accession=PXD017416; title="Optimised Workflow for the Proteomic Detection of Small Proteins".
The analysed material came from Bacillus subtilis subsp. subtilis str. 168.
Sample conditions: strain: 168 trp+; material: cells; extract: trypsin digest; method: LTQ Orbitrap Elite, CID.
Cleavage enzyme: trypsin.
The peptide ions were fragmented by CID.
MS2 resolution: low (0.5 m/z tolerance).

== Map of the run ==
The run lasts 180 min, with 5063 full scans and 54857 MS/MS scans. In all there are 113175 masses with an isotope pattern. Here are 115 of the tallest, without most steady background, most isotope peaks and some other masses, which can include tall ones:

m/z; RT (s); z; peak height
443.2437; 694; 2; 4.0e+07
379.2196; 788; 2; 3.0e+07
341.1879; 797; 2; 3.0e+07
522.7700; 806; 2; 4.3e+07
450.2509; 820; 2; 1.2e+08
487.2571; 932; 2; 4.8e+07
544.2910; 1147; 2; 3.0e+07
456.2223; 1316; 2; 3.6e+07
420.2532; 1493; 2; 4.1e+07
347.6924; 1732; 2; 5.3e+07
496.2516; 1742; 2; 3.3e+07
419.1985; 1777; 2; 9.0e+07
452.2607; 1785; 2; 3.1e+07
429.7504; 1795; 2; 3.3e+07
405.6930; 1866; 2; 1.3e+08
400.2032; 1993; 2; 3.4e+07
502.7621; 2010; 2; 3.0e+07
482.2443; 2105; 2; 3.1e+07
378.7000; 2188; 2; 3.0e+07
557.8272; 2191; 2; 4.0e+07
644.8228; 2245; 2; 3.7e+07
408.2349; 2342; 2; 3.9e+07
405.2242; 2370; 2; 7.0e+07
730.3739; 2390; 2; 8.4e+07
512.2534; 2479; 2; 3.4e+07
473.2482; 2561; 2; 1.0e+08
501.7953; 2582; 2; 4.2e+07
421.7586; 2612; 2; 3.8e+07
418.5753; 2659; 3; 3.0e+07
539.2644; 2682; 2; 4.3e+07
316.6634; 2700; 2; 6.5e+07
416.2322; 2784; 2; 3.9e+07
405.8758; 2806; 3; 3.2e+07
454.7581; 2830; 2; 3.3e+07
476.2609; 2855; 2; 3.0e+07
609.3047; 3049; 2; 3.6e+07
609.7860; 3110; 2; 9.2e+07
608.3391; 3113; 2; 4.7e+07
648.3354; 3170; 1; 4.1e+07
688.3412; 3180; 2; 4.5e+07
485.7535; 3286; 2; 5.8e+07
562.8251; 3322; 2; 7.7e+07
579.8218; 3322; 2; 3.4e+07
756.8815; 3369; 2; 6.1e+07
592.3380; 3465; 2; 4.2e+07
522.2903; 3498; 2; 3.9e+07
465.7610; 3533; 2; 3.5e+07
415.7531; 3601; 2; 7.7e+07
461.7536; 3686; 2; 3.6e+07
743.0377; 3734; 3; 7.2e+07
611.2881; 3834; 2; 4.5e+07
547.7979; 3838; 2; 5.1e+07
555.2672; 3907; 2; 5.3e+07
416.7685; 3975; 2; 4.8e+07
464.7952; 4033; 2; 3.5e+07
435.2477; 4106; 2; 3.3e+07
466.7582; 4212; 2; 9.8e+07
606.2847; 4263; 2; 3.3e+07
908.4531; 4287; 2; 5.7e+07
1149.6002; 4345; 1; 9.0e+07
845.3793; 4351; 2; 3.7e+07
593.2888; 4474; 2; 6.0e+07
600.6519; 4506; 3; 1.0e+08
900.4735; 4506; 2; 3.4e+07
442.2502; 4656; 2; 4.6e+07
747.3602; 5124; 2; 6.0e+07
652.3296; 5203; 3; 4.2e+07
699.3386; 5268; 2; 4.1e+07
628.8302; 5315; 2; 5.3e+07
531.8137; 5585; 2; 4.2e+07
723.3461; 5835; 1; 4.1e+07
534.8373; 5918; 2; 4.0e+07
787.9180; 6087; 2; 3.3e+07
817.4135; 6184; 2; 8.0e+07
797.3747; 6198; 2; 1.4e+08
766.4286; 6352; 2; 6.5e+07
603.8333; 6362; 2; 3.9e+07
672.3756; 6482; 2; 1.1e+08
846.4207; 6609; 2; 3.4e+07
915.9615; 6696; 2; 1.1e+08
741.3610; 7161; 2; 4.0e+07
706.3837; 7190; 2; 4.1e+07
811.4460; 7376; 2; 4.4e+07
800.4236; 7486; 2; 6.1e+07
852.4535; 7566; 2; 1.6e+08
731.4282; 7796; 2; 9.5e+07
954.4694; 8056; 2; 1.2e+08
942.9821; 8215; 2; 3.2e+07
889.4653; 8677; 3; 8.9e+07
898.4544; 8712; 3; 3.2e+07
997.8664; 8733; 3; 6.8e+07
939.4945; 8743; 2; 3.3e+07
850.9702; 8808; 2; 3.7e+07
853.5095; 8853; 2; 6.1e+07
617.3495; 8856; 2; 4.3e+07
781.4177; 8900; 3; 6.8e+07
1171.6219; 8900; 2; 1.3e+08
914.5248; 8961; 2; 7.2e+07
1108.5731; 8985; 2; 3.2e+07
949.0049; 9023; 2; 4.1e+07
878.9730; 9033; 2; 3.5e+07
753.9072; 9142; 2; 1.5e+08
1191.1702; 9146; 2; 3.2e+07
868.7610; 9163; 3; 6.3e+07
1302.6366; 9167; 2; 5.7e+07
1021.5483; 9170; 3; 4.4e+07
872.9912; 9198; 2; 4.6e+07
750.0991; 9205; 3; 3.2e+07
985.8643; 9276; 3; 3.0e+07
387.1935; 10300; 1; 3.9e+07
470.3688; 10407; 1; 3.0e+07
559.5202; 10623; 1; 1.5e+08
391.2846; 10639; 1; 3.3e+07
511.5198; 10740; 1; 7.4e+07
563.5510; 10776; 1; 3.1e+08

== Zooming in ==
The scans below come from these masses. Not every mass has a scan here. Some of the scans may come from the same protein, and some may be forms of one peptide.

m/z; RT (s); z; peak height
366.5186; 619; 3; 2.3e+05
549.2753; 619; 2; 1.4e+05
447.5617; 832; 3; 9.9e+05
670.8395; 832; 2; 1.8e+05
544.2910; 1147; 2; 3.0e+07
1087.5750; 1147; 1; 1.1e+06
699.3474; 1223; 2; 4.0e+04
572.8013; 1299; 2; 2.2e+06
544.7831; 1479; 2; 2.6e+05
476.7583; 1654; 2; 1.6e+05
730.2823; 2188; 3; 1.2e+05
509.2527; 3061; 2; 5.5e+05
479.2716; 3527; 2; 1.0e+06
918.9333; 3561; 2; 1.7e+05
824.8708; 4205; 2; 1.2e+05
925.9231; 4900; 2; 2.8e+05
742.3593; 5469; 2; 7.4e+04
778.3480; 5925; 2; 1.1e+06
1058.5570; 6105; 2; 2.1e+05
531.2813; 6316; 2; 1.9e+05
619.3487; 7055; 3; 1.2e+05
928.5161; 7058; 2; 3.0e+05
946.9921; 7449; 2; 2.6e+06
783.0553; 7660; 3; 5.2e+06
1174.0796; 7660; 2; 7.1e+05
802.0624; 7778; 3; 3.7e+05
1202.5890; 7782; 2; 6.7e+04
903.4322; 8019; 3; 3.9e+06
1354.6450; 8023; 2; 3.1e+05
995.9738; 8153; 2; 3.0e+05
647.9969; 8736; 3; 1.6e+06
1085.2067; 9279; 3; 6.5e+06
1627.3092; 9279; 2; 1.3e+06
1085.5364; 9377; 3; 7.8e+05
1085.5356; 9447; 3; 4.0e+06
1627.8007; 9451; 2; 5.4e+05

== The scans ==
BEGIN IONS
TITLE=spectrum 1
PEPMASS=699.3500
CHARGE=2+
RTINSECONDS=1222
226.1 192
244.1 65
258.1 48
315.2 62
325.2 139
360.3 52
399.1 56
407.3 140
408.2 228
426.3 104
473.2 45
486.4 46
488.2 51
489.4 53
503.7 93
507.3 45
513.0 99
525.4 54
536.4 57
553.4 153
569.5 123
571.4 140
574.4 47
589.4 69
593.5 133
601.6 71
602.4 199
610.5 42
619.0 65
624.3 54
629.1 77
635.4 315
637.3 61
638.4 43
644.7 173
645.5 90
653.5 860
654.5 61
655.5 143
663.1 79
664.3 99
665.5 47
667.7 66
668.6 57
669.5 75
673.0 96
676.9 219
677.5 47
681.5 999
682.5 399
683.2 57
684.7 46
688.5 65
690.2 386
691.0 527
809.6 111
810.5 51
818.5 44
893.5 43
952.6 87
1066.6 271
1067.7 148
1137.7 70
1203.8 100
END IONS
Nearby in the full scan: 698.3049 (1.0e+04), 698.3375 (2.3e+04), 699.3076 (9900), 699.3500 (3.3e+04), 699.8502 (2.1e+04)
Ion assignments: 589.4 y5+ | 688.5 y6+ +V | 426.3 y7++ +Y | 952.6 y8+ +T | 1066.6 y9+ +N | 1203.8 y10+ +H | 602.4 y10++ | 809.6 b6+ | 513.0 b8++ +TN | 1137.7 b9+ +L | 569.5 b9++ | 571.4 y5-H2O+ | 593.5 y10-H2O++ | 893.5 b7-NH3+ | 690.2 p-H2O++ | 810.5 b6+ isotope | 1067.7 y9+ isotope
Putative peptide: [Carbamidomethyl]-HHNTYVTNLNK (moderate, 75%) / H[Carbamidomethyl]HNTYVTNLNK (very weak, 10%)
Too few site-determining ions to place the modification firmly.

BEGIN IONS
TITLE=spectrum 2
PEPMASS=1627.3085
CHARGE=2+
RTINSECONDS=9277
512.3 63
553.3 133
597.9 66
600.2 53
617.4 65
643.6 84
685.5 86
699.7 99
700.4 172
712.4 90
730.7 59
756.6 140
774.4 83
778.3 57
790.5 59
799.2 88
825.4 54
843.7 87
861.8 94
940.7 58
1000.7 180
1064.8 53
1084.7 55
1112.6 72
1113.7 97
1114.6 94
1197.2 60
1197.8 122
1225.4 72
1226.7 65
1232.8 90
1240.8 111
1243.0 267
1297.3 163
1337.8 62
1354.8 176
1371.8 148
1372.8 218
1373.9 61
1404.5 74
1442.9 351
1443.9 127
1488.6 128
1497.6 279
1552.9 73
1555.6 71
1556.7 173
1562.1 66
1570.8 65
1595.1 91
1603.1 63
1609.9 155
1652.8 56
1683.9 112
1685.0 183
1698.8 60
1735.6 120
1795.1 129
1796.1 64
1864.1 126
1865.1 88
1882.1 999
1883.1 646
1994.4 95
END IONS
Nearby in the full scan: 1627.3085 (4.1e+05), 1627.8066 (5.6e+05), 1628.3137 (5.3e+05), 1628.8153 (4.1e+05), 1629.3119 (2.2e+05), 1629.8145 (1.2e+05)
Ion assignments: 553.3 y5+ | 700.4 y6+ +F | 1000.7 y9+ +NSV | 1113.7 y10+ +I | 1371.8 y12+ +EE | 1442.9 y13+ +A | 1683.9 y16+ +GAL | 1882.1 y18+ +PT | 1197.2 y24++ | 1240.8 y25++ +S | 1297.3 y26++ +L | 1404.5 y28++ +TL | 1497.6 y29++ +W | 861.8 b7+ | 1372.8 b13+ | 1864.1 y18-H2O+ | 1488.6 y29-H2O++ | 1562.1 y30-H2O++ | 643.6 b5-H2O+ | 756.6 b6-H2O+ | 843.7 b7-H2O+ | 940.7 b8-H2O+ | 1112.6 b10-NH3+ | 1226.7 b12-NH3+ | 1354.8 b13-H2O+ | 1552.9 b15-H2O+ | 1795.1 b18-NH3+ | 1609.9 b16-H2O+ or y15-NH3+ | 1373.9 b13+ isotope | 1443.9 y13+ isotope | 1796.1 b18-NH3+ isotope
Putative peptide: LFWTLLSPNGGGEPTGALAEEINSVFGSFDK (very strong, 99%)

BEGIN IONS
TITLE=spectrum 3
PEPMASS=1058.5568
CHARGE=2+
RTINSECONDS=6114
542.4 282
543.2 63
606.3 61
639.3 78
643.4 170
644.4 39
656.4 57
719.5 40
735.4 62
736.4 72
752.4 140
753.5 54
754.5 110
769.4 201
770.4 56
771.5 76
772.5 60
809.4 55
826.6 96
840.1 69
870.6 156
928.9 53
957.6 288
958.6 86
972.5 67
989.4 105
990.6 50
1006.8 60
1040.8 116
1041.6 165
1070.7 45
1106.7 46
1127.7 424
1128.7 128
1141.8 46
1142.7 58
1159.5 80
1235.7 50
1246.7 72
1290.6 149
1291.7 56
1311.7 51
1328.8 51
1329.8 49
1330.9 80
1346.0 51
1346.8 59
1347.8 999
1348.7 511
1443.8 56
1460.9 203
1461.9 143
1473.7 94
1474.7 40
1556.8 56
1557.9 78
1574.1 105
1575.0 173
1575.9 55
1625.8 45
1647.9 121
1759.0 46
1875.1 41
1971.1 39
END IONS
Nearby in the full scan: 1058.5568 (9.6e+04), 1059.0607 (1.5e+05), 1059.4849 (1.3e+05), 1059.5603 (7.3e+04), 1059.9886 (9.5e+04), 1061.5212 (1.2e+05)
Ion assignments: 542.4 y5+ | 643.4 y6+ +T | 771.5 y7+ +Q | 870.6 y8+ +V | 957.6 y9+ +S | 1070.7 y10+ +L | 1127.7 y11+ +G | 1290.6 y12+ +Y | 1347.8 y13+ +G | 1460.9 y14+ +I | 1574.1 y15+ +L | 1759.0 y17+ +GQ | 656.4 b6+ | 769.4 b7+ +I | 826.6 b8+ +G | 989.4 b9+ +Y | 1159.5 b11+ +GL | 1246.7 b12+ +S | 1473.7 b14+ +VQ | 1575.0 b15+ +T | 754.5 y7-NH3+ | 1443.8 y14-NH3+ | 639.3 b6-NH3+ | 752.4 b7-NH3+ | 809.4 b8-NH3+ | 972.5 b9-NH3+ | 1142.7 b11-NH3+ | 1328.8 b13-NH3+ | 1557.9 b15-NH3+ | 644.4 y6+ isotope | 770.4 b7+ isotope | 958.6 y9+ isotope | 1128.7 y11+ isotope | 1291.7 y12+ isotope | 1348.7 y13+ isotope | 1461.9 y14+ isotope | 1474.7 b14+ isotope | 1575.9 b15+ isotope
Putative peptide: NQDGQLIGYGLSVQTPANLK (very strong, 99%)

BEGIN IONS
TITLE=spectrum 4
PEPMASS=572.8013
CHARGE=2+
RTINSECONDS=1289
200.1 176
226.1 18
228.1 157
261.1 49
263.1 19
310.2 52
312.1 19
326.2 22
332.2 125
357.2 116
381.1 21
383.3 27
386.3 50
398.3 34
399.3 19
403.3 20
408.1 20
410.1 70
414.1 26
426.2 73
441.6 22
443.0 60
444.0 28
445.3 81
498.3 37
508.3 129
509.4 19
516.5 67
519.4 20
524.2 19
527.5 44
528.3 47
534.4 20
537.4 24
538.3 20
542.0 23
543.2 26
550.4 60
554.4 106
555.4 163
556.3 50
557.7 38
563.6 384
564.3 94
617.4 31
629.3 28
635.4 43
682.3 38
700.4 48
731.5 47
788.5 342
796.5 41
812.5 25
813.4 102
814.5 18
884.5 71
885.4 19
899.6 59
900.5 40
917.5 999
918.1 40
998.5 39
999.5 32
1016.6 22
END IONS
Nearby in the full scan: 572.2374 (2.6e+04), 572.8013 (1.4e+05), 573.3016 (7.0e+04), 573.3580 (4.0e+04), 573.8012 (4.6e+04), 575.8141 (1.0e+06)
Ion assignments: 261.1 y2+ +NK | 332.2 y3+ +A | 445.3 y4+ +L | 617.4 y6+ +TA | 731.5 y7+ +N | 788.5 y8+ +G | 917.5 y9+ +E | 1016.6 y10+ +V | 228.1 b2+ +[Carbamidomethyl]-AV | 357.2 b3+ +E | 414.1 b4+ +G | 528.3 b5+ +N | 629.3 b6+ +T | 700.4 b7+ +A | 813.4 b8+ +L | 884.5 b9+ +A | 498.3 y5-H2O+ | 682.3 b7-H2O+ | 796.5 b8-NH3+ | 200.1 a2+ | 386.3 a4+ | 563.6 p-H2O++ | 814.5 b8+ isotope | 885.4 b9+ isotope
Putative peptide: [Carbamidomethyl]-AVEGNTALANK (moderate, 75%) / other (very weak, 25%)

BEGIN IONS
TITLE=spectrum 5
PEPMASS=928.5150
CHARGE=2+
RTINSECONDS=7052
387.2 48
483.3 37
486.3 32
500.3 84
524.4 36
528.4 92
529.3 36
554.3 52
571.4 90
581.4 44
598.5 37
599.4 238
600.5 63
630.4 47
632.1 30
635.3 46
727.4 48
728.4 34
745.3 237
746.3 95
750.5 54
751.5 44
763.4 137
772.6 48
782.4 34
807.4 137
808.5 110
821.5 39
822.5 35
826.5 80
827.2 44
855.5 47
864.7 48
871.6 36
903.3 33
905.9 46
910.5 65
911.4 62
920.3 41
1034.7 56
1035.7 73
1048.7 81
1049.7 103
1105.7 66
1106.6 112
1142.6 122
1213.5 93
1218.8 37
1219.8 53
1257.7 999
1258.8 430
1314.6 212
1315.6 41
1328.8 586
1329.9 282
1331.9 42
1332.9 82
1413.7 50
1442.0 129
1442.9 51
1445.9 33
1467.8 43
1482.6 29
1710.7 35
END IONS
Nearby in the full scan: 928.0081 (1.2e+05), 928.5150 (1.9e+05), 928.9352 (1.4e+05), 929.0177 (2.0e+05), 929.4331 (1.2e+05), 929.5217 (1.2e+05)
Ion assignments: 630.4 y5+ | 772.6 y7+ +AA | 871.6 y8+ +V | 1257.7 y12+ | 1328.8 y13+ +A | 1442.0 y14+ +I | 826.5 y16++ +PI | 528.4 b5+ | 599.4 b6+ +A | 1467.8 b15+ | 581.4 b6-H2O+ | 500.3 a5+ | 571.4 a6+ | 529.3 b5+ isotope | 600.5 b6+ isotope | 1258.8 y12+ isotope | 1329.9 y13+ isotope | 1442.9 y14+ isotope
Putative peptide: FGPIIAPSSDVAAQIITR (strong, 90%)

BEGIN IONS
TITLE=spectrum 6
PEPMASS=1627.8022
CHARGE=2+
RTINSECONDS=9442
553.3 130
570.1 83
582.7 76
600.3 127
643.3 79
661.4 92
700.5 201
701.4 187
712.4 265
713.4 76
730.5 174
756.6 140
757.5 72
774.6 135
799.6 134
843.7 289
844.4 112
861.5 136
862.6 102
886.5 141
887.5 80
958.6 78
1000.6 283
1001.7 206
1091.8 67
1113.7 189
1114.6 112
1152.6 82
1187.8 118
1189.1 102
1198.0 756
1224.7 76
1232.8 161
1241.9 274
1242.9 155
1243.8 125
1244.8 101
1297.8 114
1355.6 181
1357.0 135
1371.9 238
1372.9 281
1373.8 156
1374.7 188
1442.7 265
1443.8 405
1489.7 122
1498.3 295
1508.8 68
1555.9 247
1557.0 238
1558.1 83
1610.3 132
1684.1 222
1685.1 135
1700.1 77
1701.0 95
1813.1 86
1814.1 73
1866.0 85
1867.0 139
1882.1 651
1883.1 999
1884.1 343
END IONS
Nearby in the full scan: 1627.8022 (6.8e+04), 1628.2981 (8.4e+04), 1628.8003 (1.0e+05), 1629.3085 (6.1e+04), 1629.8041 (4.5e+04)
Compared with scan 2, the neutral mass is about 0.99 Da heavier. Shared peaks include scan 2's b7+, y5+, y6+, y9+, y13+, y16+, y18+ and y26++.
Ion assignments: 553.3 y5+ | 700.5 y6+ +F | 799.6 y7+ +V | 886.5 y8+ +S | 1000.6 y9+ +N | 1442.7 y13+ | 1555.9 y14+ +L | 1684.1 y16+ +GA | 1882.1 y18+ +PT | 1091.8 y22++ | 1198.0 y24++ +PN[Deamidated] | 1297.8 y26++ +LS | 661.4 b5+ | 774.6 b6+ +L | 861.5 b7+ +S | 958.6 b8+ +P | 1187.8 b11+ +N[Deamidated]GG | 1244.8 b12+ +G | 1373.8 b13+ +E | 1700.1 b17+ | 1813.1 b18+ +L | 1224.7 y11-H2O+ | 643.3 b5-H2O+ | 756.6 b6-H2O+ | 843.7 b7-H2O+ | 1866.0 b19-H2O+ | 1867.0 b19-NH3+ | 1113.7 y10+ or b10-NH3+ | 757.5 b6-H2O+ isotope | 887.5 y8+ isotope | 1001.7 y9+ isotope | 1557.0 y14+ isotope | 1685.1 y16+ isotope | 1701.0 b17+ isotope | 1814.1 b18+ isotope
Putative peptide: LFWTLLSPN[Deamidated]GGGEPTGALAEEINSVFGSFDK (strong, 90%)

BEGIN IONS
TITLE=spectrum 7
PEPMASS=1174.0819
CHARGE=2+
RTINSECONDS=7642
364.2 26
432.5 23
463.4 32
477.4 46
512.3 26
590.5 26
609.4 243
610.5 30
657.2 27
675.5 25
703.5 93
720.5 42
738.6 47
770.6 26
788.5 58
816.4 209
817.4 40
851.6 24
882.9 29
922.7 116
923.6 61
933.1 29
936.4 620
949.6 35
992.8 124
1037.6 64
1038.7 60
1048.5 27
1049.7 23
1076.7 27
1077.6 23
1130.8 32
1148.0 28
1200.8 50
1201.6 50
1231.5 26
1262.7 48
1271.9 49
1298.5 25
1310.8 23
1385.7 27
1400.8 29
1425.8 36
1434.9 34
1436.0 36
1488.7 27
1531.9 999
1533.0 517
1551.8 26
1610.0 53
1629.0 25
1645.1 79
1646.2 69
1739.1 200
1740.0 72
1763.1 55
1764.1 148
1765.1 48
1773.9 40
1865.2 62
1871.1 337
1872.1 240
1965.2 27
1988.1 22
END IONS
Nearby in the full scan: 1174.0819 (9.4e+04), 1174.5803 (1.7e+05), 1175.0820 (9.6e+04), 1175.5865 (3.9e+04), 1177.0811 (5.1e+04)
Ion assignments: 512.3 y4+ | 609.4 y5+ +P | 738.6 y6+ +E | 851.6 y7+ +L | 922.7 y8+ +A | 1037.6 y9+ +D | 1200.8 y10+ +Y | 1434.9 y12+ +YA | 1531.9 y13+ +P | 1871.1 y16+ +PEL | 936.4 y16++ | 992.8 y17++ +L | 364.2 b3+ +AYE | 477.4 b4+ +L | 703.5 b6+ +PE | 816.4 b7+ +L | 1076.7 b9+ +PY | 1310.8 b11+ +AY | 1425.8 b12+ +D | 1610.0 b14+ +AL | 1739.1 b15+ +E | 720.5 y6-H2O+ | 675.5 a6+ | 788.5 a7+ | 610.5 y5+ isotope | 817.4 b7+ isotope | 923.6 y8+ isotope | 1436.0 y12+ isotope | 1533.0 y13+ isotope | 1740.0 b15+ isotope | 1872.1 y16+ isotope
Putative peptide: AYELPELPYAYDALEPHIDK (very strong, 99%)

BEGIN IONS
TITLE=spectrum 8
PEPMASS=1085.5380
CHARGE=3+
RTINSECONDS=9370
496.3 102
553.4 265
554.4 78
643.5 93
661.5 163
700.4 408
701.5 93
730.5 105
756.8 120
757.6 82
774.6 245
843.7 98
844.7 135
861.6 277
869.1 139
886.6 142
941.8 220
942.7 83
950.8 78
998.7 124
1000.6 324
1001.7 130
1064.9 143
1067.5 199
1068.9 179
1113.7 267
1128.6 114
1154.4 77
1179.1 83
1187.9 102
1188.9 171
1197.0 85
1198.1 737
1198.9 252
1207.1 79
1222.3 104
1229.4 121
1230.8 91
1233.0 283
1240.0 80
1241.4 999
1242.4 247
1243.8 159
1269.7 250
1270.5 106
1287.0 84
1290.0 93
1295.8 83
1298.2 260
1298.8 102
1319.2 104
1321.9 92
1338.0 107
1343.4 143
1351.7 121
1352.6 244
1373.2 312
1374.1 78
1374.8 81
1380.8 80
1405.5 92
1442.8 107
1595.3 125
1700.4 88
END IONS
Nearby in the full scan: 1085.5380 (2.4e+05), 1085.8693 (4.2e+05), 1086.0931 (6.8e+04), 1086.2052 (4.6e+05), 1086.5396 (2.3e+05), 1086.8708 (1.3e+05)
Same neutral mass as scan 6, at another charge. Shared peaks include scan 6's b6+, b7+, b11+, y5+, y6+, y8+, y9+ and y13+.
Ion assignments: 496.3 y4+ | 553.4 y5+ +G | 700.4 y6+ +F | 886.6 y8+ +SV | 1000.6 y9+ +N | 1113.7 y10+ +I | 1442.8 y13+ +AEE | 941.8 y18++ | 1241.4 y25++ | 661.5 b5+ | 774.6 b6+ +L | 861.6 b7+ +S | 1187.9 b11+ | 1351.7 b26++ | 643.5 b5-H2O+ | 843.7 b7-H2O+ | 554.4 y5+ isotope | 701.5 y6+ isotope | 1001.7 y9+ isotope
Putative peptide: LFWTLLSPN[Deamidated]GGGEPTGALAEEINSVFGSFDK (moderate, 70%) / other (very weak, 30%)

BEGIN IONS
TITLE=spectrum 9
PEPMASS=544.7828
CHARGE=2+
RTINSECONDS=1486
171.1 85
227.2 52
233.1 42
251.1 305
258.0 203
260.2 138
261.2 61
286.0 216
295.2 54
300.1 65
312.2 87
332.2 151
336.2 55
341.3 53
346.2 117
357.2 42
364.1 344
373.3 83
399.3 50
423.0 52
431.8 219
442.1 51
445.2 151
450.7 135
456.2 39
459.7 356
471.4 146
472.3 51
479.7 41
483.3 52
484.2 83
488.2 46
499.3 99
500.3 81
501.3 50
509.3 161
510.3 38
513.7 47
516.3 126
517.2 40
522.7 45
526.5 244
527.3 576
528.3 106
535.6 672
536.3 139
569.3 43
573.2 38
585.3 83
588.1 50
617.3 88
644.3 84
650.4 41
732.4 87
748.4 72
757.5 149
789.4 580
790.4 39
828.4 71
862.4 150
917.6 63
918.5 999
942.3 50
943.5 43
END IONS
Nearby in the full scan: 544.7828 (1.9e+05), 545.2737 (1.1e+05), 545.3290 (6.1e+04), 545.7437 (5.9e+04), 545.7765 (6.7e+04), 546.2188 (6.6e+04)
Ion assignments: 261.2 y2+ +NK | 332.2 y3+ +A | 445.2 y4+ +L | 516.3 y5+ +A | 617.3 y6+ +T | 732.4 y7+ +N[Deamidated] | 789.4 y8+ +G | 918.5 y9+ +E | 459.7 y9++ | 509.3 y10++ +V | 171.1 b2+ +AV | 300.1 b3+ +E | 357.2 b4+ +G | 573.2 b6+ +N[Deamidated]T | 644.3 b7+ +A | 757.5 b8+ +L | 828.4 b9+ +A | 942.3 b10+ +N | 499.3 y5-NH3+ | 535.6 p-H2O++ | 517.2 y5+ isotope | 790.4 y8+ isotope
Putative peptide: AVEGN[Deamidated]TALANK (very strong, 99%)

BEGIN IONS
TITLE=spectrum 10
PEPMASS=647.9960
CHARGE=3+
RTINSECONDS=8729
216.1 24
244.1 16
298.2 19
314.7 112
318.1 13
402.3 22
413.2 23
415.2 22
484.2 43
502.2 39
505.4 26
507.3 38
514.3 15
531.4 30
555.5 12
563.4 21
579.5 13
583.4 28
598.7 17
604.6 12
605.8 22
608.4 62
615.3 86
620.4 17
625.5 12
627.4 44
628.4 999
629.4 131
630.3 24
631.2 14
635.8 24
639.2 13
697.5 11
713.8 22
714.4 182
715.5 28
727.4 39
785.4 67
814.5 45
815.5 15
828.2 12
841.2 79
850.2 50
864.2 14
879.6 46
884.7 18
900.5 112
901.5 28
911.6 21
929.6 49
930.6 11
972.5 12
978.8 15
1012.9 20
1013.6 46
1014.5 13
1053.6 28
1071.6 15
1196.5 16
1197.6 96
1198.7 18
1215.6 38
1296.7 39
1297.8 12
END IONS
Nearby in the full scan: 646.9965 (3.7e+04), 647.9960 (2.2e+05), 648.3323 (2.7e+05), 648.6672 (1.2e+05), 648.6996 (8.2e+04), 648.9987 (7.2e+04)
Ion assignments: 402.3 y3+ +NIR | 531.4 y4+ +E | 628.4 y5+ +P | 314.7 y5++ | 727.4 y6+ +V | 814.5 y7+ +S | 929.6 y8+ +D | 850.2 y15++ | 502.2 b4+ | 615.3 b5+ +L | 714.4 b6+ +V | 785.4 b7+ +A | 900.5 b8+ +D | 1013.6 b9+ +L | 507.3 b9++ | 1215.6 b11+ +DS | 608.4 b11++ | 484.2 b4-H2O+ | 1197.6 b11-H2O+ | 1296.7 b12-H2O+ | 216.1 a2+ | 629.4 y5+ isotope | 715.5 b6+ isotope | 815.5 y7+ isotope | 901.5 b8+ isotope | 930.6 y8+ isotope | 1014.5 b9+ isotope | 1198.7 b11-H2O+ isotope | 1297.8 b12-H2O+ isotope
Putative peptide: [Carbamidomethyl]-SVEELVADLDSVPENIR (moderate, 65%) / other (very weak, 35%)

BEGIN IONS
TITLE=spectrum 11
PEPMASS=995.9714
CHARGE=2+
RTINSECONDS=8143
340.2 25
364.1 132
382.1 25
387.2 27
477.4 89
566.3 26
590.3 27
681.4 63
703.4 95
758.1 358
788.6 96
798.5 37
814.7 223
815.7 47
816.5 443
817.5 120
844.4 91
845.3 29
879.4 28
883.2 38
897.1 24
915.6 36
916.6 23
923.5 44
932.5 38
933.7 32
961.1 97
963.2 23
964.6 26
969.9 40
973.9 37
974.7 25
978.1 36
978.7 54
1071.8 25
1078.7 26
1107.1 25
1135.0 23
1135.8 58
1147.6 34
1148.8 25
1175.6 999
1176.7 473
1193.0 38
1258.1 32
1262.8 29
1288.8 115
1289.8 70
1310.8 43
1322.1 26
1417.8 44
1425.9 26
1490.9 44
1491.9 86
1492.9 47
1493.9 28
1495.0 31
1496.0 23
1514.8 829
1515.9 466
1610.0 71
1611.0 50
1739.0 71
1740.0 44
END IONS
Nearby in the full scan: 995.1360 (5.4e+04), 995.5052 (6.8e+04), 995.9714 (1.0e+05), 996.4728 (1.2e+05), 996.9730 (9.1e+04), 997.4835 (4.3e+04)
Against scan 7, the neutral mass is about 356.22 Da lighter. Shared peaks include that scan's b3+, b4+, b6+, b7+ and b11+. Moved by the same mass: that scan's y8+ to 566.3 (y5+ here), y9+ to 681.4 (y6+ here), y10+ to 844.4 (y7+ here), y12+ to 1078.7 (y9+ here), y13+ to 1175.6 (y10+ here).
Ion assignments: 566.3 y5+ | 681.4 y6+ +D | 844.4 y7+ +Y | 915.6 y8+ +A | 1078.7 y9+ +Y | 1175.6 y10+ +P | 1288.8 y11+ +L | 1417.8 y12+ +E | 1514.8 y13+ +P | 758.1 y13++ | 814.7 y14++ +L | 364.1 b3+ +AYE | 477.4 b4+ +L | 703.4 b6+ +PE | 816.5 b7+ +L | 1147.6 b10+ +PYA | 1310.8 b11+ +Y | 798.5 b7-H2O+ | 788.6 a7+ | 817.5 b7+ isotope | 845.3 y7+ isotope | 916.6 y8+ isotope | 1176.7 y10+ isotope | 1289.8 y11+ isotope | 1515.9 y13+ isotope
Putative peptide: AYELPELPYAYDALEPH (very strong, 99%)

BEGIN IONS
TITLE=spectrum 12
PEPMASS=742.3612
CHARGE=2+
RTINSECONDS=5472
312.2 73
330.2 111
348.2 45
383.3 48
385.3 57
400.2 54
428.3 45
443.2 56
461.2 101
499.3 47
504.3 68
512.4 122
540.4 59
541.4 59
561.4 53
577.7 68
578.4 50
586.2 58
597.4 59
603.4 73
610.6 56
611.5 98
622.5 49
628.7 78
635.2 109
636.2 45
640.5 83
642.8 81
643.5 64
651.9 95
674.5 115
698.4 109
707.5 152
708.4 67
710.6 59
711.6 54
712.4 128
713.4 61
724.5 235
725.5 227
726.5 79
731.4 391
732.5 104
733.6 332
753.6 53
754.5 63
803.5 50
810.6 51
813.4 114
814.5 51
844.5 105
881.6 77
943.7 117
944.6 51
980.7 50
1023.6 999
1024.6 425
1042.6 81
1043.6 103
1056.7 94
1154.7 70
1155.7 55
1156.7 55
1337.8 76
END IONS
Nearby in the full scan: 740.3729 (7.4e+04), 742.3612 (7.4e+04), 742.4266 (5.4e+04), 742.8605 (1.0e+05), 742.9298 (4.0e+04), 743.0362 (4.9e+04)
Ion assignments: 597.4 y5+ | 712.4 y6+ +N[Deamidated] | 813.4 y7+ +T | 1023.6 y9+ +PL | 512.4 y9++ | 1154.7 y10+ +M | 330.2 b3+ +LSE | 461.2 b4+ +M | 1337.8 b12+ | 312.2 b3-H2O+ | 443.2 b4-H2O+ | 754.5 b7-H2O+ | 643.5 a6+ | 733.6 p-H2O++ | 713.4 y6+ isotope | 814.5 y7+ isotope | 1024.6 y9+ isotope | 1155.7 y10+ isotope
Putative peptide: LSEMPLTN[Deamidated]GMYVK (very strong, 98%)

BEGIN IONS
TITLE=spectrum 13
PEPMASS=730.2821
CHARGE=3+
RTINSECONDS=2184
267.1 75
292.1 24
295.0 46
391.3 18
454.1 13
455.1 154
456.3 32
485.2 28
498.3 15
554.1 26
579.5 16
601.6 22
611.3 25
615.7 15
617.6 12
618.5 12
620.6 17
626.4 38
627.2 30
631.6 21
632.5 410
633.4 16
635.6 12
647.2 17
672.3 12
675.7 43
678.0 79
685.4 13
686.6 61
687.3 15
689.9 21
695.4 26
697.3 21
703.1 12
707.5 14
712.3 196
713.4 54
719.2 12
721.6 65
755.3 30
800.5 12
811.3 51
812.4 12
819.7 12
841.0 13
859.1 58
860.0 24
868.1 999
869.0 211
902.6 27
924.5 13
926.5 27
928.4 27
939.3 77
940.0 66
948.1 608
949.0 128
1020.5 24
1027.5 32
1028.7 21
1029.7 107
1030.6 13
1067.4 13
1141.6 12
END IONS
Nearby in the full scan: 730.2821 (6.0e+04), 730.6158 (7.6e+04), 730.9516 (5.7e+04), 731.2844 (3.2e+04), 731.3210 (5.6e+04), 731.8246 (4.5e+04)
Ion assignments: 292.1 y4++ | 697.3 y5+ +N | 811.3 y7+ +GG | 926.5 y8+ +D | 1027.5 y9+ +T | 755.3 y13++ | 868.1 y15++ +PQ | 948.1 y16++ +C[Carbamidomethyl] | 1029.7 y17++ +Y | 295.0 b2+ +MY | 455.1 b3+ +C[Carbamidomethyl] | 689.9 b11++ | 267.1 a2+ | 632.5 b10++ or y16+++ | 456.3 b3+ isotope | 812.4 y7+ isotope | 1028.7 y9+ isotope
Putative peptide: MYC[Carbamidomethyl]PQC[Carbamidomethyl]GHQTDGGNFC[Carbamidomethyl]EK (very strong, 99%)

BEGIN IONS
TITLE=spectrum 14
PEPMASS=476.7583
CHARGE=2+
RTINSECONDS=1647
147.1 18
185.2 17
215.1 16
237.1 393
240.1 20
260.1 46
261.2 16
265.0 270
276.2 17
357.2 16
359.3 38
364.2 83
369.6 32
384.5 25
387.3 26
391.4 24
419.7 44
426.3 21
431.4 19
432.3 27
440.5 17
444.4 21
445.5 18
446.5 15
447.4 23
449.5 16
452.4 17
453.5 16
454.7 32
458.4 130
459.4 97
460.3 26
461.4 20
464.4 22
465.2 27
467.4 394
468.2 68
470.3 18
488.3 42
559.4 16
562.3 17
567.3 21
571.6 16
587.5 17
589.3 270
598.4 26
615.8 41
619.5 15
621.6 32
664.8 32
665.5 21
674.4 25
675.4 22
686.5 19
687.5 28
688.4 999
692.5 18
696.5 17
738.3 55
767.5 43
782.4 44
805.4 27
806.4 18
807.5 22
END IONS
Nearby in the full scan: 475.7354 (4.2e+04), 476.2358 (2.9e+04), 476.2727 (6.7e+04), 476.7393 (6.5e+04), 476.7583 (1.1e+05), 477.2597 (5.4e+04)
Ion assignments: 488.3 y4+ | 589.3 y5+ +T | 688.4 y6+ +V | 426.3 y7++ +Y | 265.0 b2+ +TY | 364.2 b3+ +V | 465.2 b4+ +T | 674.4 b6-H2O+ | 237.1 a2+ | 467.4 p-H2O++
Putative peptide: TYVTNLNK (very strong, 99%)

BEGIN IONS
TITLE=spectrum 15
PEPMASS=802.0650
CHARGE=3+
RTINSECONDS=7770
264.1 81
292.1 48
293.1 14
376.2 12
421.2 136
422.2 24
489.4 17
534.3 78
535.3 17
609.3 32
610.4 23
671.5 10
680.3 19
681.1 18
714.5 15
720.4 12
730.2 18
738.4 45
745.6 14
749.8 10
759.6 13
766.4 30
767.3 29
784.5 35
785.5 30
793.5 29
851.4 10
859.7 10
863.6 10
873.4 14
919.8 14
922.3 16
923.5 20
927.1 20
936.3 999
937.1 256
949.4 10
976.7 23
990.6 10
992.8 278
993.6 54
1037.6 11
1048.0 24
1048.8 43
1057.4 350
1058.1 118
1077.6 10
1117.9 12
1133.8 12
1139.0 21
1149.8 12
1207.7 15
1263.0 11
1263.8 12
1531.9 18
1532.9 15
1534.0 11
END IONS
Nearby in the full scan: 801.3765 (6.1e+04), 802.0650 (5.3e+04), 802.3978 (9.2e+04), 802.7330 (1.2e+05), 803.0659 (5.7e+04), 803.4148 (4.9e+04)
Against scan 7, the neutral mass is about 57.02 Da heavier. The peaks in common include that scan's y5+, y6+, y16++ and y17++. Shifted by that mass: scan 7's b3+ to 421.2, b4+ to 534.3.
Ion assignments: 609.3 y5+ | 738.4 y6+ +E | 766.4 y13++ | 936.3 y16++ +PEL | 992.8 y17++ +L | 1057.4 y18++ +E | 1139.0 y19++ +Y | 292.1 b2+ +[Carbamidomethyl]-AY | 421.2 b3+ +E | 534.3 b4+ +L | 1048.0 y18-H2O++ | 264.1 a2+ | 422.2 b3+ isotope | 535.3 b4+ isotope
Putative peptide: [Carbamidomethyl]-AYELPELPYAYDALEPHIDK (strong, 85%) / other (very weak, 15%)

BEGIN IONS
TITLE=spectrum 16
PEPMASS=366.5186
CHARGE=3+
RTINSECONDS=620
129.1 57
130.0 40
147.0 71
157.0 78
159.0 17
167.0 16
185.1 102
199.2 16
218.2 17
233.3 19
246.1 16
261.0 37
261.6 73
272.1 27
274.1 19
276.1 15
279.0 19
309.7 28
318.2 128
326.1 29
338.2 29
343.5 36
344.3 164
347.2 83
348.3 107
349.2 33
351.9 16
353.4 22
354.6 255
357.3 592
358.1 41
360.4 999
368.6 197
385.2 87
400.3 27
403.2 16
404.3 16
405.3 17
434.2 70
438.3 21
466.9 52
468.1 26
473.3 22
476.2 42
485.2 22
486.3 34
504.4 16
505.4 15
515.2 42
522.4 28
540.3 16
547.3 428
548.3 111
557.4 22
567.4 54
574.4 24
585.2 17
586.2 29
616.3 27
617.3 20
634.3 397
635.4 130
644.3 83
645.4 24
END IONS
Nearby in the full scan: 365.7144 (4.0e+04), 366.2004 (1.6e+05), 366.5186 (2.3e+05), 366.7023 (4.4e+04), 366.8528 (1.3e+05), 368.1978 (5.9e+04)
Ion assignments: 147.0 y1+ +K | 385.2 y3+ +HT | 522.4 y4+ +H | 261.6 y4++ | 368.6 y6++ +TI | 434.2 y7++ +M | 357.3 b6++ | 129.1 y1-H2O+ | 348.3 b6-H2O++ | 318.2 y5++ or b8+++
Putative peptide: ETMTIHHTK (very strong, 99%)

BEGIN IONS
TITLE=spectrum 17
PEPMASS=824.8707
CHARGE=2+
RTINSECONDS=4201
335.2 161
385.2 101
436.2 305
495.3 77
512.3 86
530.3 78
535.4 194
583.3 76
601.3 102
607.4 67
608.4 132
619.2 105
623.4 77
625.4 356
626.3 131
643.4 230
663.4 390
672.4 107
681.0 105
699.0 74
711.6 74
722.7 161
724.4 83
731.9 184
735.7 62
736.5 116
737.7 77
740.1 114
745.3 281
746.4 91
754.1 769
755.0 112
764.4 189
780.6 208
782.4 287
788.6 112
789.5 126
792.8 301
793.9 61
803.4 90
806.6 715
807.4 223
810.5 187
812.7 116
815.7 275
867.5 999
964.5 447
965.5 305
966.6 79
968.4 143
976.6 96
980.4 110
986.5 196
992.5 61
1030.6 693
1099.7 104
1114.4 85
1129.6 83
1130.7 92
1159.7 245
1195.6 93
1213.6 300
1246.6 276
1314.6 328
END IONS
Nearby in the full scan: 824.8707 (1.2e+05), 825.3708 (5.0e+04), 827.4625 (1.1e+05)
Ion assignments: 335.2 y3+ +STK | 436.2 y4+ +T | 535.4 y5+ +V | 663.4 y6+ +Q | 810.5 y7+ +F | 867.5 y8+ +G | 1030.6 y9+ +Y | 1159.7 y10+ +E | 1246.6 y11+ +S | 731.9 y13++ +SE | 619.2 b6+ | 782.4 b7+ +Y | 986.5 b9+ +GF | 1114.4 b10+ +Q | 1213.6 b11+ +V | 1314.6 b12+ +T | 385.2 b4-H2O+ | 601.3 b6-H2O+ | 968.4 b9-H2O+ | 1195.6 b11-H2O+
Putative peptide: DASESEYGFQVTSTK (very strong, 99%)

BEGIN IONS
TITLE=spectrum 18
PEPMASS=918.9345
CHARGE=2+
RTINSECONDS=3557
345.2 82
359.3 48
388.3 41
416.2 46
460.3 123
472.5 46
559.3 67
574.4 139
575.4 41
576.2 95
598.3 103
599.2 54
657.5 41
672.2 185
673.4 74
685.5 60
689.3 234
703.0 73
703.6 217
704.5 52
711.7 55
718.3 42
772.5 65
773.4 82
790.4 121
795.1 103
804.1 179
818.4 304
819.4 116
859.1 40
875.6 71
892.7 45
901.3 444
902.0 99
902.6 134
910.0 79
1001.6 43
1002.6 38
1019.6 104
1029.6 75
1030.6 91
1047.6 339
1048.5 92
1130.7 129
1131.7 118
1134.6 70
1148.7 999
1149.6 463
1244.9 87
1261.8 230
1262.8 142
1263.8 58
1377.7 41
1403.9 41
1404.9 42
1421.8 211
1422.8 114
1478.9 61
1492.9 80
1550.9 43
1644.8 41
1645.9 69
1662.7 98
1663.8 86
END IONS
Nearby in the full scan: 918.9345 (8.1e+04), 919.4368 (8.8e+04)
Ion assignments: 359.3 y3+ +AIR | 460.3 y4+ +T | 574.4 y5+ +N | 703.6 y6+ +E | 818.4 y7+ +D | 1047.6 y9+ +QT | 1148.7 y10+ +T | 1261.8 y11+ +I | 1421.8 y12+ +C[Carbamidomethyl] | 1492.9 y13+ +A | 804.1 y14++ +N | 345.2 b3+ +MVN | 416.2 b4+ +A | 576.2 b5+ +C[Carbamidomethyl] | 689.3 b6+ +I | 790.4 b7+ +T | 1019.6 b9+ +QT | 1134.6 b10+ +D | 1377.7 b12+ +EN | 1478.9 b13+ +T | 1662.7 b15+ +AI | 685.5 y6-H2O+ | 1029.6 y9-H2O+ | 1030.6 y9-NH3+ | 1130.7 y10-H2O+ | 1403.9 y12-H2O+ | 1404.9 y12-NH3+ | 795.1 y14-H2O++ | 559.3 b5-NH3+ | 672.2 b6-NH3+ | 772.5 b7-H2O+ | 773.4 b7-NH3+ | 1001.6 b9-H2O+ | 1644.8 b15-H2O+ | 1645.9 b15-NH3+ | 388.3 a4+ | 910.0 p-H2O++ | 575.4 y5+ isotope | 673.4 b6-NH3+ isotope | 704.5 y6+ isotope | 819.4 y7+ isotope | 1048.5 y9+ isotope | 1149.6 y10+ isotope | 1262.8 y11+ isotope | 1422.8 y12+ isotope | 1663.8 b15+ isotope
Putative peptide: MVNAC[Carbamidomethyl]ITQTDENTAIR (very strong, 99%)

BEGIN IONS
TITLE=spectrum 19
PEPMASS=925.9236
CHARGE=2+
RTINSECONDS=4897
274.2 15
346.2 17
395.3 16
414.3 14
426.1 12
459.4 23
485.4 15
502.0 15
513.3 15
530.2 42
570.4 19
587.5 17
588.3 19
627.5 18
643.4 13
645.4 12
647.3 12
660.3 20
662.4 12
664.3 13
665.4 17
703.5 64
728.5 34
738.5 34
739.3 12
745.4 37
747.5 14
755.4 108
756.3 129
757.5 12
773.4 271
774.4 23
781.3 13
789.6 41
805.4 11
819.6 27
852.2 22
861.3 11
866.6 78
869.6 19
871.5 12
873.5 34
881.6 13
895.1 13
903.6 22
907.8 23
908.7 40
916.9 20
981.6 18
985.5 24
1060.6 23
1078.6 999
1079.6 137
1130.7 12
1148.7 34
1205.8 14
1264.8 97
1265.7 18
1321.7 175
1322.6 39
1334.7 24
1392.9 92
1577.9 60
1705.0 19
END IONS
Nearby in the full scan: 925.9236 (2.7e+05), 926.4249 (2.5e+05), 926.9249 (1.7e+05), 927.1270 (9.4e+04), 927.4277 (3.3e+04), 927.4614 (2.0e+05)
Ion assignments: 703.5 y6+ | 866.6 y7+ +Y | 1078.6 y9+ +PD | 1264.8 y10+ +W | 1321.7 y11+ +G | 1392.9 y12+ +A | 1577.9 y14+ +GQ | 789.6 y14++ | 459.4 b4+ | 773.4 b7+ +AGW | 985.5 b9+ +PD | 1148.7 b10+ +Y | 1334.7 b12+ +GE | 1060.6 y9-H2O+ | 755.4 b7-H2O+ | 756.3 b7-NH3+ | 745.4 a7+ | 757.5 b7-NH3+ isotope | 774.4 b7+ isotope | 1079.6 y9+ isotope | 1265.7 y10+ isotope | 1322.6 y11+ isotope
Putative peptide: LC[Carbamidomethyl]GQAGWPDYGEQELK (very strong, 99%)

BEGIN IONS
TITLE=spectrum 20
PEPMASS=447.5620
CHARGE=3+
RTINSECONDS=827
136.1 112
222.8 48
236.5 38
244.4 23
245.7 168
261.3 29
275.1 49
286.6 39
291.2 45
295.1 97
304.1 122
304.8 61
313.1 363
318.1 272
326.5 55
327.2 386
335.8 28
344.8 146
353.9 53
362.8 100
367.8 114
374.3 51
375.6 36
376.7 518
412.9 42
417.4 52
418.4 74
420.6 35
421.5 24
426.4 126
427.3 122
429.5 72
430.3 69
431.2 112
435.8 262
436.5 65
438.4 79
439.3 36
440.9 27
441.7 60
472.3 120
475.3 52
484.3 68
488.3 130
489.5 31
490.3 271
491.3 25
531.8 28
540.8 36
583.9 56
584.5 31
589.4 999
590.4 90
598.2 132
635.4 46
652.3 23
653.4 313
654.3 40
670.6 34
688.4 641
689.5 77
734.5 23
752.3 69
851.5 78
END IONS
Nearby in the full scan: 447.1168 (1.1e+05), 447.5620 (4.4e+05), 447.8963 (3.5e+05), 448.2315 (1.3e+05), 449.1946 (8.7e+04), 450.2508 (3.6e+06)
Compared with scan 14, this peptide measures about 388.16 Da heavier. Shared peaks include scan 14's y4+, y5+, y6+ and y7++. Shifted by that mass: scan 14's b2+ to 653.4 (b5+ here), b3+ to 752.3 (b6+ here).
Ion assignments: 261.3 y2+ +NK | 374.3 y3+ +L | 488.3 y4+ +N | 589.4 y5+ +T | 295.1 y5++ | 688.4 y6+ +V | 344.8 y6++ | 851.5 y7+ +Y | 426.4 y7++ | 275.1 b2+ +HH | 490.3 b4+ +NT | 245.7 b4++ | 653.4 b5+ +Y | 327.2 b5++ | 752.3 b6+ +V | 376.7 b6++ | 484.3 b8++ +TN | 540.8 b9++ +L | 598.2 b10++ +N | 472.3 b4-H2O+ | 367.8 b6-H2O++ | 136.1 imm(Y) | 491.3 b4+ isotope | 590.4 y5+ isotope | 654.3 b5+ isotope | 689.5 y6+ isotope
Putative peptide: HHNTYVTNLNK (very strong, 99%)

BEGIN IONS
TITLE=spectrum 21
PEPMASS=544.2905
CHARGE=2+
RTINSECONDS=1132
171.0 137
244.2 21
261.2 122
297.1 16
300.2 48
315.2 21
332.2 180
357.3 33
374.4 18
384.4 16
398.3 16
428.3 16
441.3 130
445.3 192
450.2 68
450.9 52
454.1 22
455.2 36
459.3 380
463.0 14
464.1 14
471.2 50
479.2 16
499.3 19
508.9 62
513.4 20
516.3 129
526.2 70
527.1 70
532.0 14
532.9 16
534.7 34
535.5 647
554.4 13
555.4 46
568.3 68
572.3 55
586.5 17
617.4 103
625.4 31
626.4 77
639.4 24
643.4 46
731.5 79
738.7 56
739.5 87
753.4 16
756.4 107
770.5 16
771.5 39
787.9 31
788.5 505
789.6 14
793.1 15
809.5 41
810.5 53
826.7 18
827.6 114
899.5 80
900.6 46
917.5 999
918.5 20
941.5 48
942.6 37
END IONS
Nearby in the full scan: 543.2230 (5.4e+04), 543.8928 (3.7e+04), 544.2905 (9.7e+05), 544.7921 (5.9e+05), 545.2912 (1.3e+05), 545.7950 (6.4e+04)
Relative to scan 9, the neutral mass is about 0.98 Da lighter. Recurring here: that scan's b4+, y2+, y3+, y4+, y5+, y6+, y9++ and y10++.
Ion assignments: 261.2 y2+ +NK | 332.2 y3+ +A | 445.3 y4+ +L | 516.3 y5+ +A | 617.4 y6+ +T | 731.5 y7+ +N | 788.5 y8+ +G | 917.5 y9+ +E | 459.3 y9++ | 508.9 y10++ +V | 171.0 b2+ +AV | 300.2 b3+ +E | 357.3 b4+ +G | 471.2 b5+ +N | 572.3 b6+ +T | 643.4 b7+ +A | 756.4 b8+ +L | 827.6 b9+ +A | 941.5 b10+ +N | 244.2 y2-NH3+ | 315.2 y3-NH3+ | 771.5 y8-NH3+ | 899.5 y9-H2O+ | 555.4 b6-NH3+ | 625.4 b7-H2O+ | 626.4 b7-NH3+ | 739.5 b8-NH3+ | 809.5 b9-H2O+ | 810.5 b9-NH3+ | 535.5 p-H2O++ | 789.6 y8+ isotope | 918.5 y9+ isotope | 942.6 b10+ isotope
Putative peptide: AVEGNTALANK (very strong, 99%)

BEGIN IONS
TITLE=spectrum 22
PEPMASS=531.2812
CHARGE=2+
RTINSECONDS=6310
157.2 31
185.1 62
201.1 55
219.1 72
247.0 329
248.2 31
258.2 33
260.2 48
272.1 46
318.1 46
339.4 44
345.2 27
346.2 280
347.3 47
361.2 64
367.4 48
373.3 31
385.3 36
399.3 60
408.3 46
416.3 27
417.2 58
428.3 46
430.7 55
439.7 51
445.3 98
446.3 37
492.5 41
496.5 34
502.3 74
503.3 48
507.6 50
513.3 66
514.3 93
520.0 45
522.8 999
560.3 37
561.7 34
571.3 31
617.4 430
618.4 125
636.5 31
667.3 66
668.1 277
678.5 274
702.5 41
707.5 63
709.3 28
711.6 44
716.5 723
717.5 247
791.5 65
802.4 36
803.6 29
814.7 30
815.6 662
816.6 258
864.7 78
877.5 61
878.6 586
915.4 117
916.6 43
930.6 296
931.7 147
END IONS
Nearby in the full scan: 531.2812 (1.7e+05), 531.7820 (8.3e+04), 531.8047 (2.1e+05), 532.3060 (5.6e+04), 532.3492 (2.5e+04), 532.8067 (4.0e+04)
Ion assignments: 260.2 y2+ +IK | 373.3 y3+ +L | 502.3 y4+ +E | 617.4 y5+ +D | 716.5 y6+ +V | 815.6 y7+ +V | 408.3 y7++ | 930.6 y8+ +D | 247.0 b2+ +MD | 346.2 b3+ +V | 445.3 b4+ +V | 560.3 b5+ +D | 802.4 b7+ +EL | 915.4 b8+ +I | 219.1 a2+ | 318.1 a3+ | 417.2 a4+ | 446.3 b4+ isotope | 618.4 y5+ isotope | 717.5 y6+ isotope | 816.6 y7+ isotope | 931.7 y8+ isotope
Putative peptide: MDVVDELIK (very strong, 99%)

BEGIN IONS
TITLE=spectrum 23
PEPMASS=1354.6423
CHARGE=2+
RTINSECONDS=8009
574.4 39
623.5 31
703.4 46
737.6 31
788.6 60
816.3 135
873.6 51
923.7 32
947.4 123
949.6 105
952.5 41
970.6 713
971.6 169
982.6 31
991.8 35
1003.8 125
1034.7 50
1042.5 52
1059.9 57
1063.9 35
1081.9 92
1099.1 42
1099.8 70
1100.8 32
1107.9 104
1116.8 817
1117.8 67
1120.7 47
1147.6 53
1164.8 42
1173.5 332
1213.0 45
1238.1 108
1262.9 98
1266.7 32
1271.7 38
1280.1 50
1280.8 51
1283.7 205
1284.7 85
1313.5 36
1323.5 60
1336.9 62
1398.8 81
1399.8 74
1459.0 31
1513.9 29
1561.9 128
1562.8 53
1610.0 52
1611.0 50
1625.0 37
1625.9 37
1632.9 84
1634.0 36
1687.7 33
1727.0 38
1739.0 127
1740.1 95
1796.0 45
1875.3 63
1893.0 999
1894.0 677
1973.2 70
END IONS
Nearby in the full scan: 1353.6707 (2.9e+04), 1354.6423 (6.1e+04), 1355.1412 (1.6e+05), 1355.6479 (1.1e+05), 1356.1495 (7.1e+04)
Against scan 7, the neutral mass is about 361.12 Da heavier. Shared peaks include scan 7's b6+, b14+ and b15+. Shifted by that mass: that scan's y4+ to 873.6 (y7+ here), y5+ to 970.6 (y8+ here), y8+ to 1283.7 (y11+ here), y9+ to 1398.8 (y12+ here), y10+ to 1561.9 (y13+ here).
Ion assignments: 623.5 y5+ | 873.6 y7+ +HI | 970.6 y8+ +P | 1283.7 y11+ +ALE | 1398.8 y12+ +D | 1561.9 y13+ +Y | 1632.9 y14+ +A | 1796.0 y15+ +Y | 1893.0 y16+ +P | 947.4 y16++ | 1003.8 y17++ +L | 1116.8 y19++ +PE | 1173.5 y20++ +L | 574.4 b5+ | 703.4 b6+ +E | 1147.6 b10+ | 1610.0 b14+ | 1739.0 b15+ +E | 1973.2 b17+ +PH | 1266.7 y11-NH3+ | 1107.9 y19-H2O++ | 788.6 a7+ | 971.6 y8+ isotope | 1284.7 y11+ isotope | 1399.8 y12+ isotope | 1562.8 y13+ isotope | 1611.0 b14+ isotope | 1634.0 y14+ isotope | 1740.1 b15+ isotope | 1894.0 y16+ isotope
Putative peptide: AYELPELPYAYDALEPHIDKETM (very strong, 99%)

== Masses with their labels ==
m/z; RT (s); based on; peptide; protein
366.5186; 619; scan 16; ETMTIHHTK; sodA
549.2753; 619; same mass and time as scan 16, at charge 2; ETMTIHHTK; sodA
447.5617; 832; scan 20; HHNTYVTNLNK; sodA
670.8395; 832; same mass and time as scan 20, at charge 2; HHNTYVTNLNK; sodA
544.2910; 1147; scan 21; AVEGNTALANK; sodA
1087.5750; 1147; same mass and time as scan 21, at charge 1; AVEGNTALANK; sodA
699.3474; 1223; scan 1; [Carbamidomethyl]-HHNTYVTNLNK (site uncertain); sodA
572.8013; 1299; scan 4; [Carbamidomethyl]-AVEGNTALANK (uncertain); sodA, if the peptide is right
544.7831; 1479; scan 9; AVEGN[Deamidated]TALANK; sodA
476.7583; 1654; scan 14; TYVTNLNK; sodA
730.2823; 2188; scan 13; MYC[Carbamidomethyl]PQC[Carbamidomethyl]GHQTDGGNFC[Carbamidomethyl]EK; yvbI
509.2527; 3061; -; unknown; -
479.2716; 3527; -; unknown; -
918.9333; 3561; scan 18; MVNAC[Carbamidomethyl]ITQTDENTAIR; yitH
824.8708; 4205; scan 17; DASESEYGFQVTSTK; ypmS
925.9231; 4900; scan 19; LC[Carbamidomethyl]GQAGWPDYGEQELK; yitH
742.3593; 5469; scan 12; LSEMPLTN[Deamidated]GMYVK; ypmS
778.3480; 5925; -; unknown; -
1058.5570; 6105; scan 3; NQDGQLIGYGLSVQTPANLK; yitH
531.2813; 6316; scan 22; MDVVDELIK; yitH
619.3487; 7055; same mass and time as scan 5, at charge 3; FGPIIAPSSDVAAQIITR; yitH
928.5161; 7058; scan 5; FGPIIAPSSDVAAQIITR; yitH
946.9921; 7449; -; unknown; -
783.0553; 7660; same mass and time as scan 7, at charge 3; AYELPELPYAYDALEPHIDK; sodA
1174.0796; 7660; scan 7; AYELPELPYAYDALEPHIDK; sodA
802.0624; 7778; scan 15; [Carbamidomethyl]-AYELPELPYAYDALEPHIDK; sodA
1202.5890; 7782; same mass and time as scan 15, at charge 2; [Carbamidomethyl]-AYELPELPYAYDALEPHIDK; sodA
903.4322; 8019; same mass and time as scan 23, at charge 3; AYELPELPYAYDALEPHIDKETM; sodA
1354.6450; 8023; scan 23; AYELPELPYAYDALEPHIDKETM; sodA
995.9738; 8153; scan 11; AYELPELPYAYDALEPH; sodA
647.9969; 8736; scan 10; [Carbamidomethyl]-SVEELVADLDSVPENIR (uncertain); sodA, if the peptide is right
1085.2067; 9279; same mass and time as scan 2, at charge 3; LFWTLLSPNGGGEPTGALAEEINSVFGSFDK; sodA
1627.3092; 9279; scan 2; LFWTLLSPNGGGEPTGALAEEINSVFGSFDK; sodA
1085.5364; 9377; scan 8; LFWTLLSPN[Deamidated]GGGEPTGALAEEINSVFGSFDK (uncertain); sodA, if the peptide is right
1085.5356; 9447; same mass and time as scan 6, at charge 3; LFWTLLSPN[Deamidated]GGGEPTGALAEEINSVFGSFDK; sodA
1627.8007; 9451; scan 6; LFWTLLSPN[Deamidated]GGGEPTGALAEEINSVFGSFDK; sodA

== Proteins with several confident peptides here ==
- Scans 1, 2, 6, 7, 9, 11, 14, 15, 16, 20, 21 and 23: 8 peptides of Superoxide dismutase [Mn] (sodA, P54375). These scans cover residues 2-52 and 84-114 of its 202 residues. Scans 4, 8 and 10 may belong here too.
- Scans 3, 5, 18, 19 and 22: 5 peptides of Uncharacterized N-acetyltransferase YitH (yitH, O06743). These scans cover residues 1-9, 21-36, 87-102 and 185-222 of its 282 residues.
- Scans 12 and 17: 2 peptides of Uncharacterized protein YpmS (ypmS, P54179). These scans cover residues 37-51 and 155-167 of its 187 residues.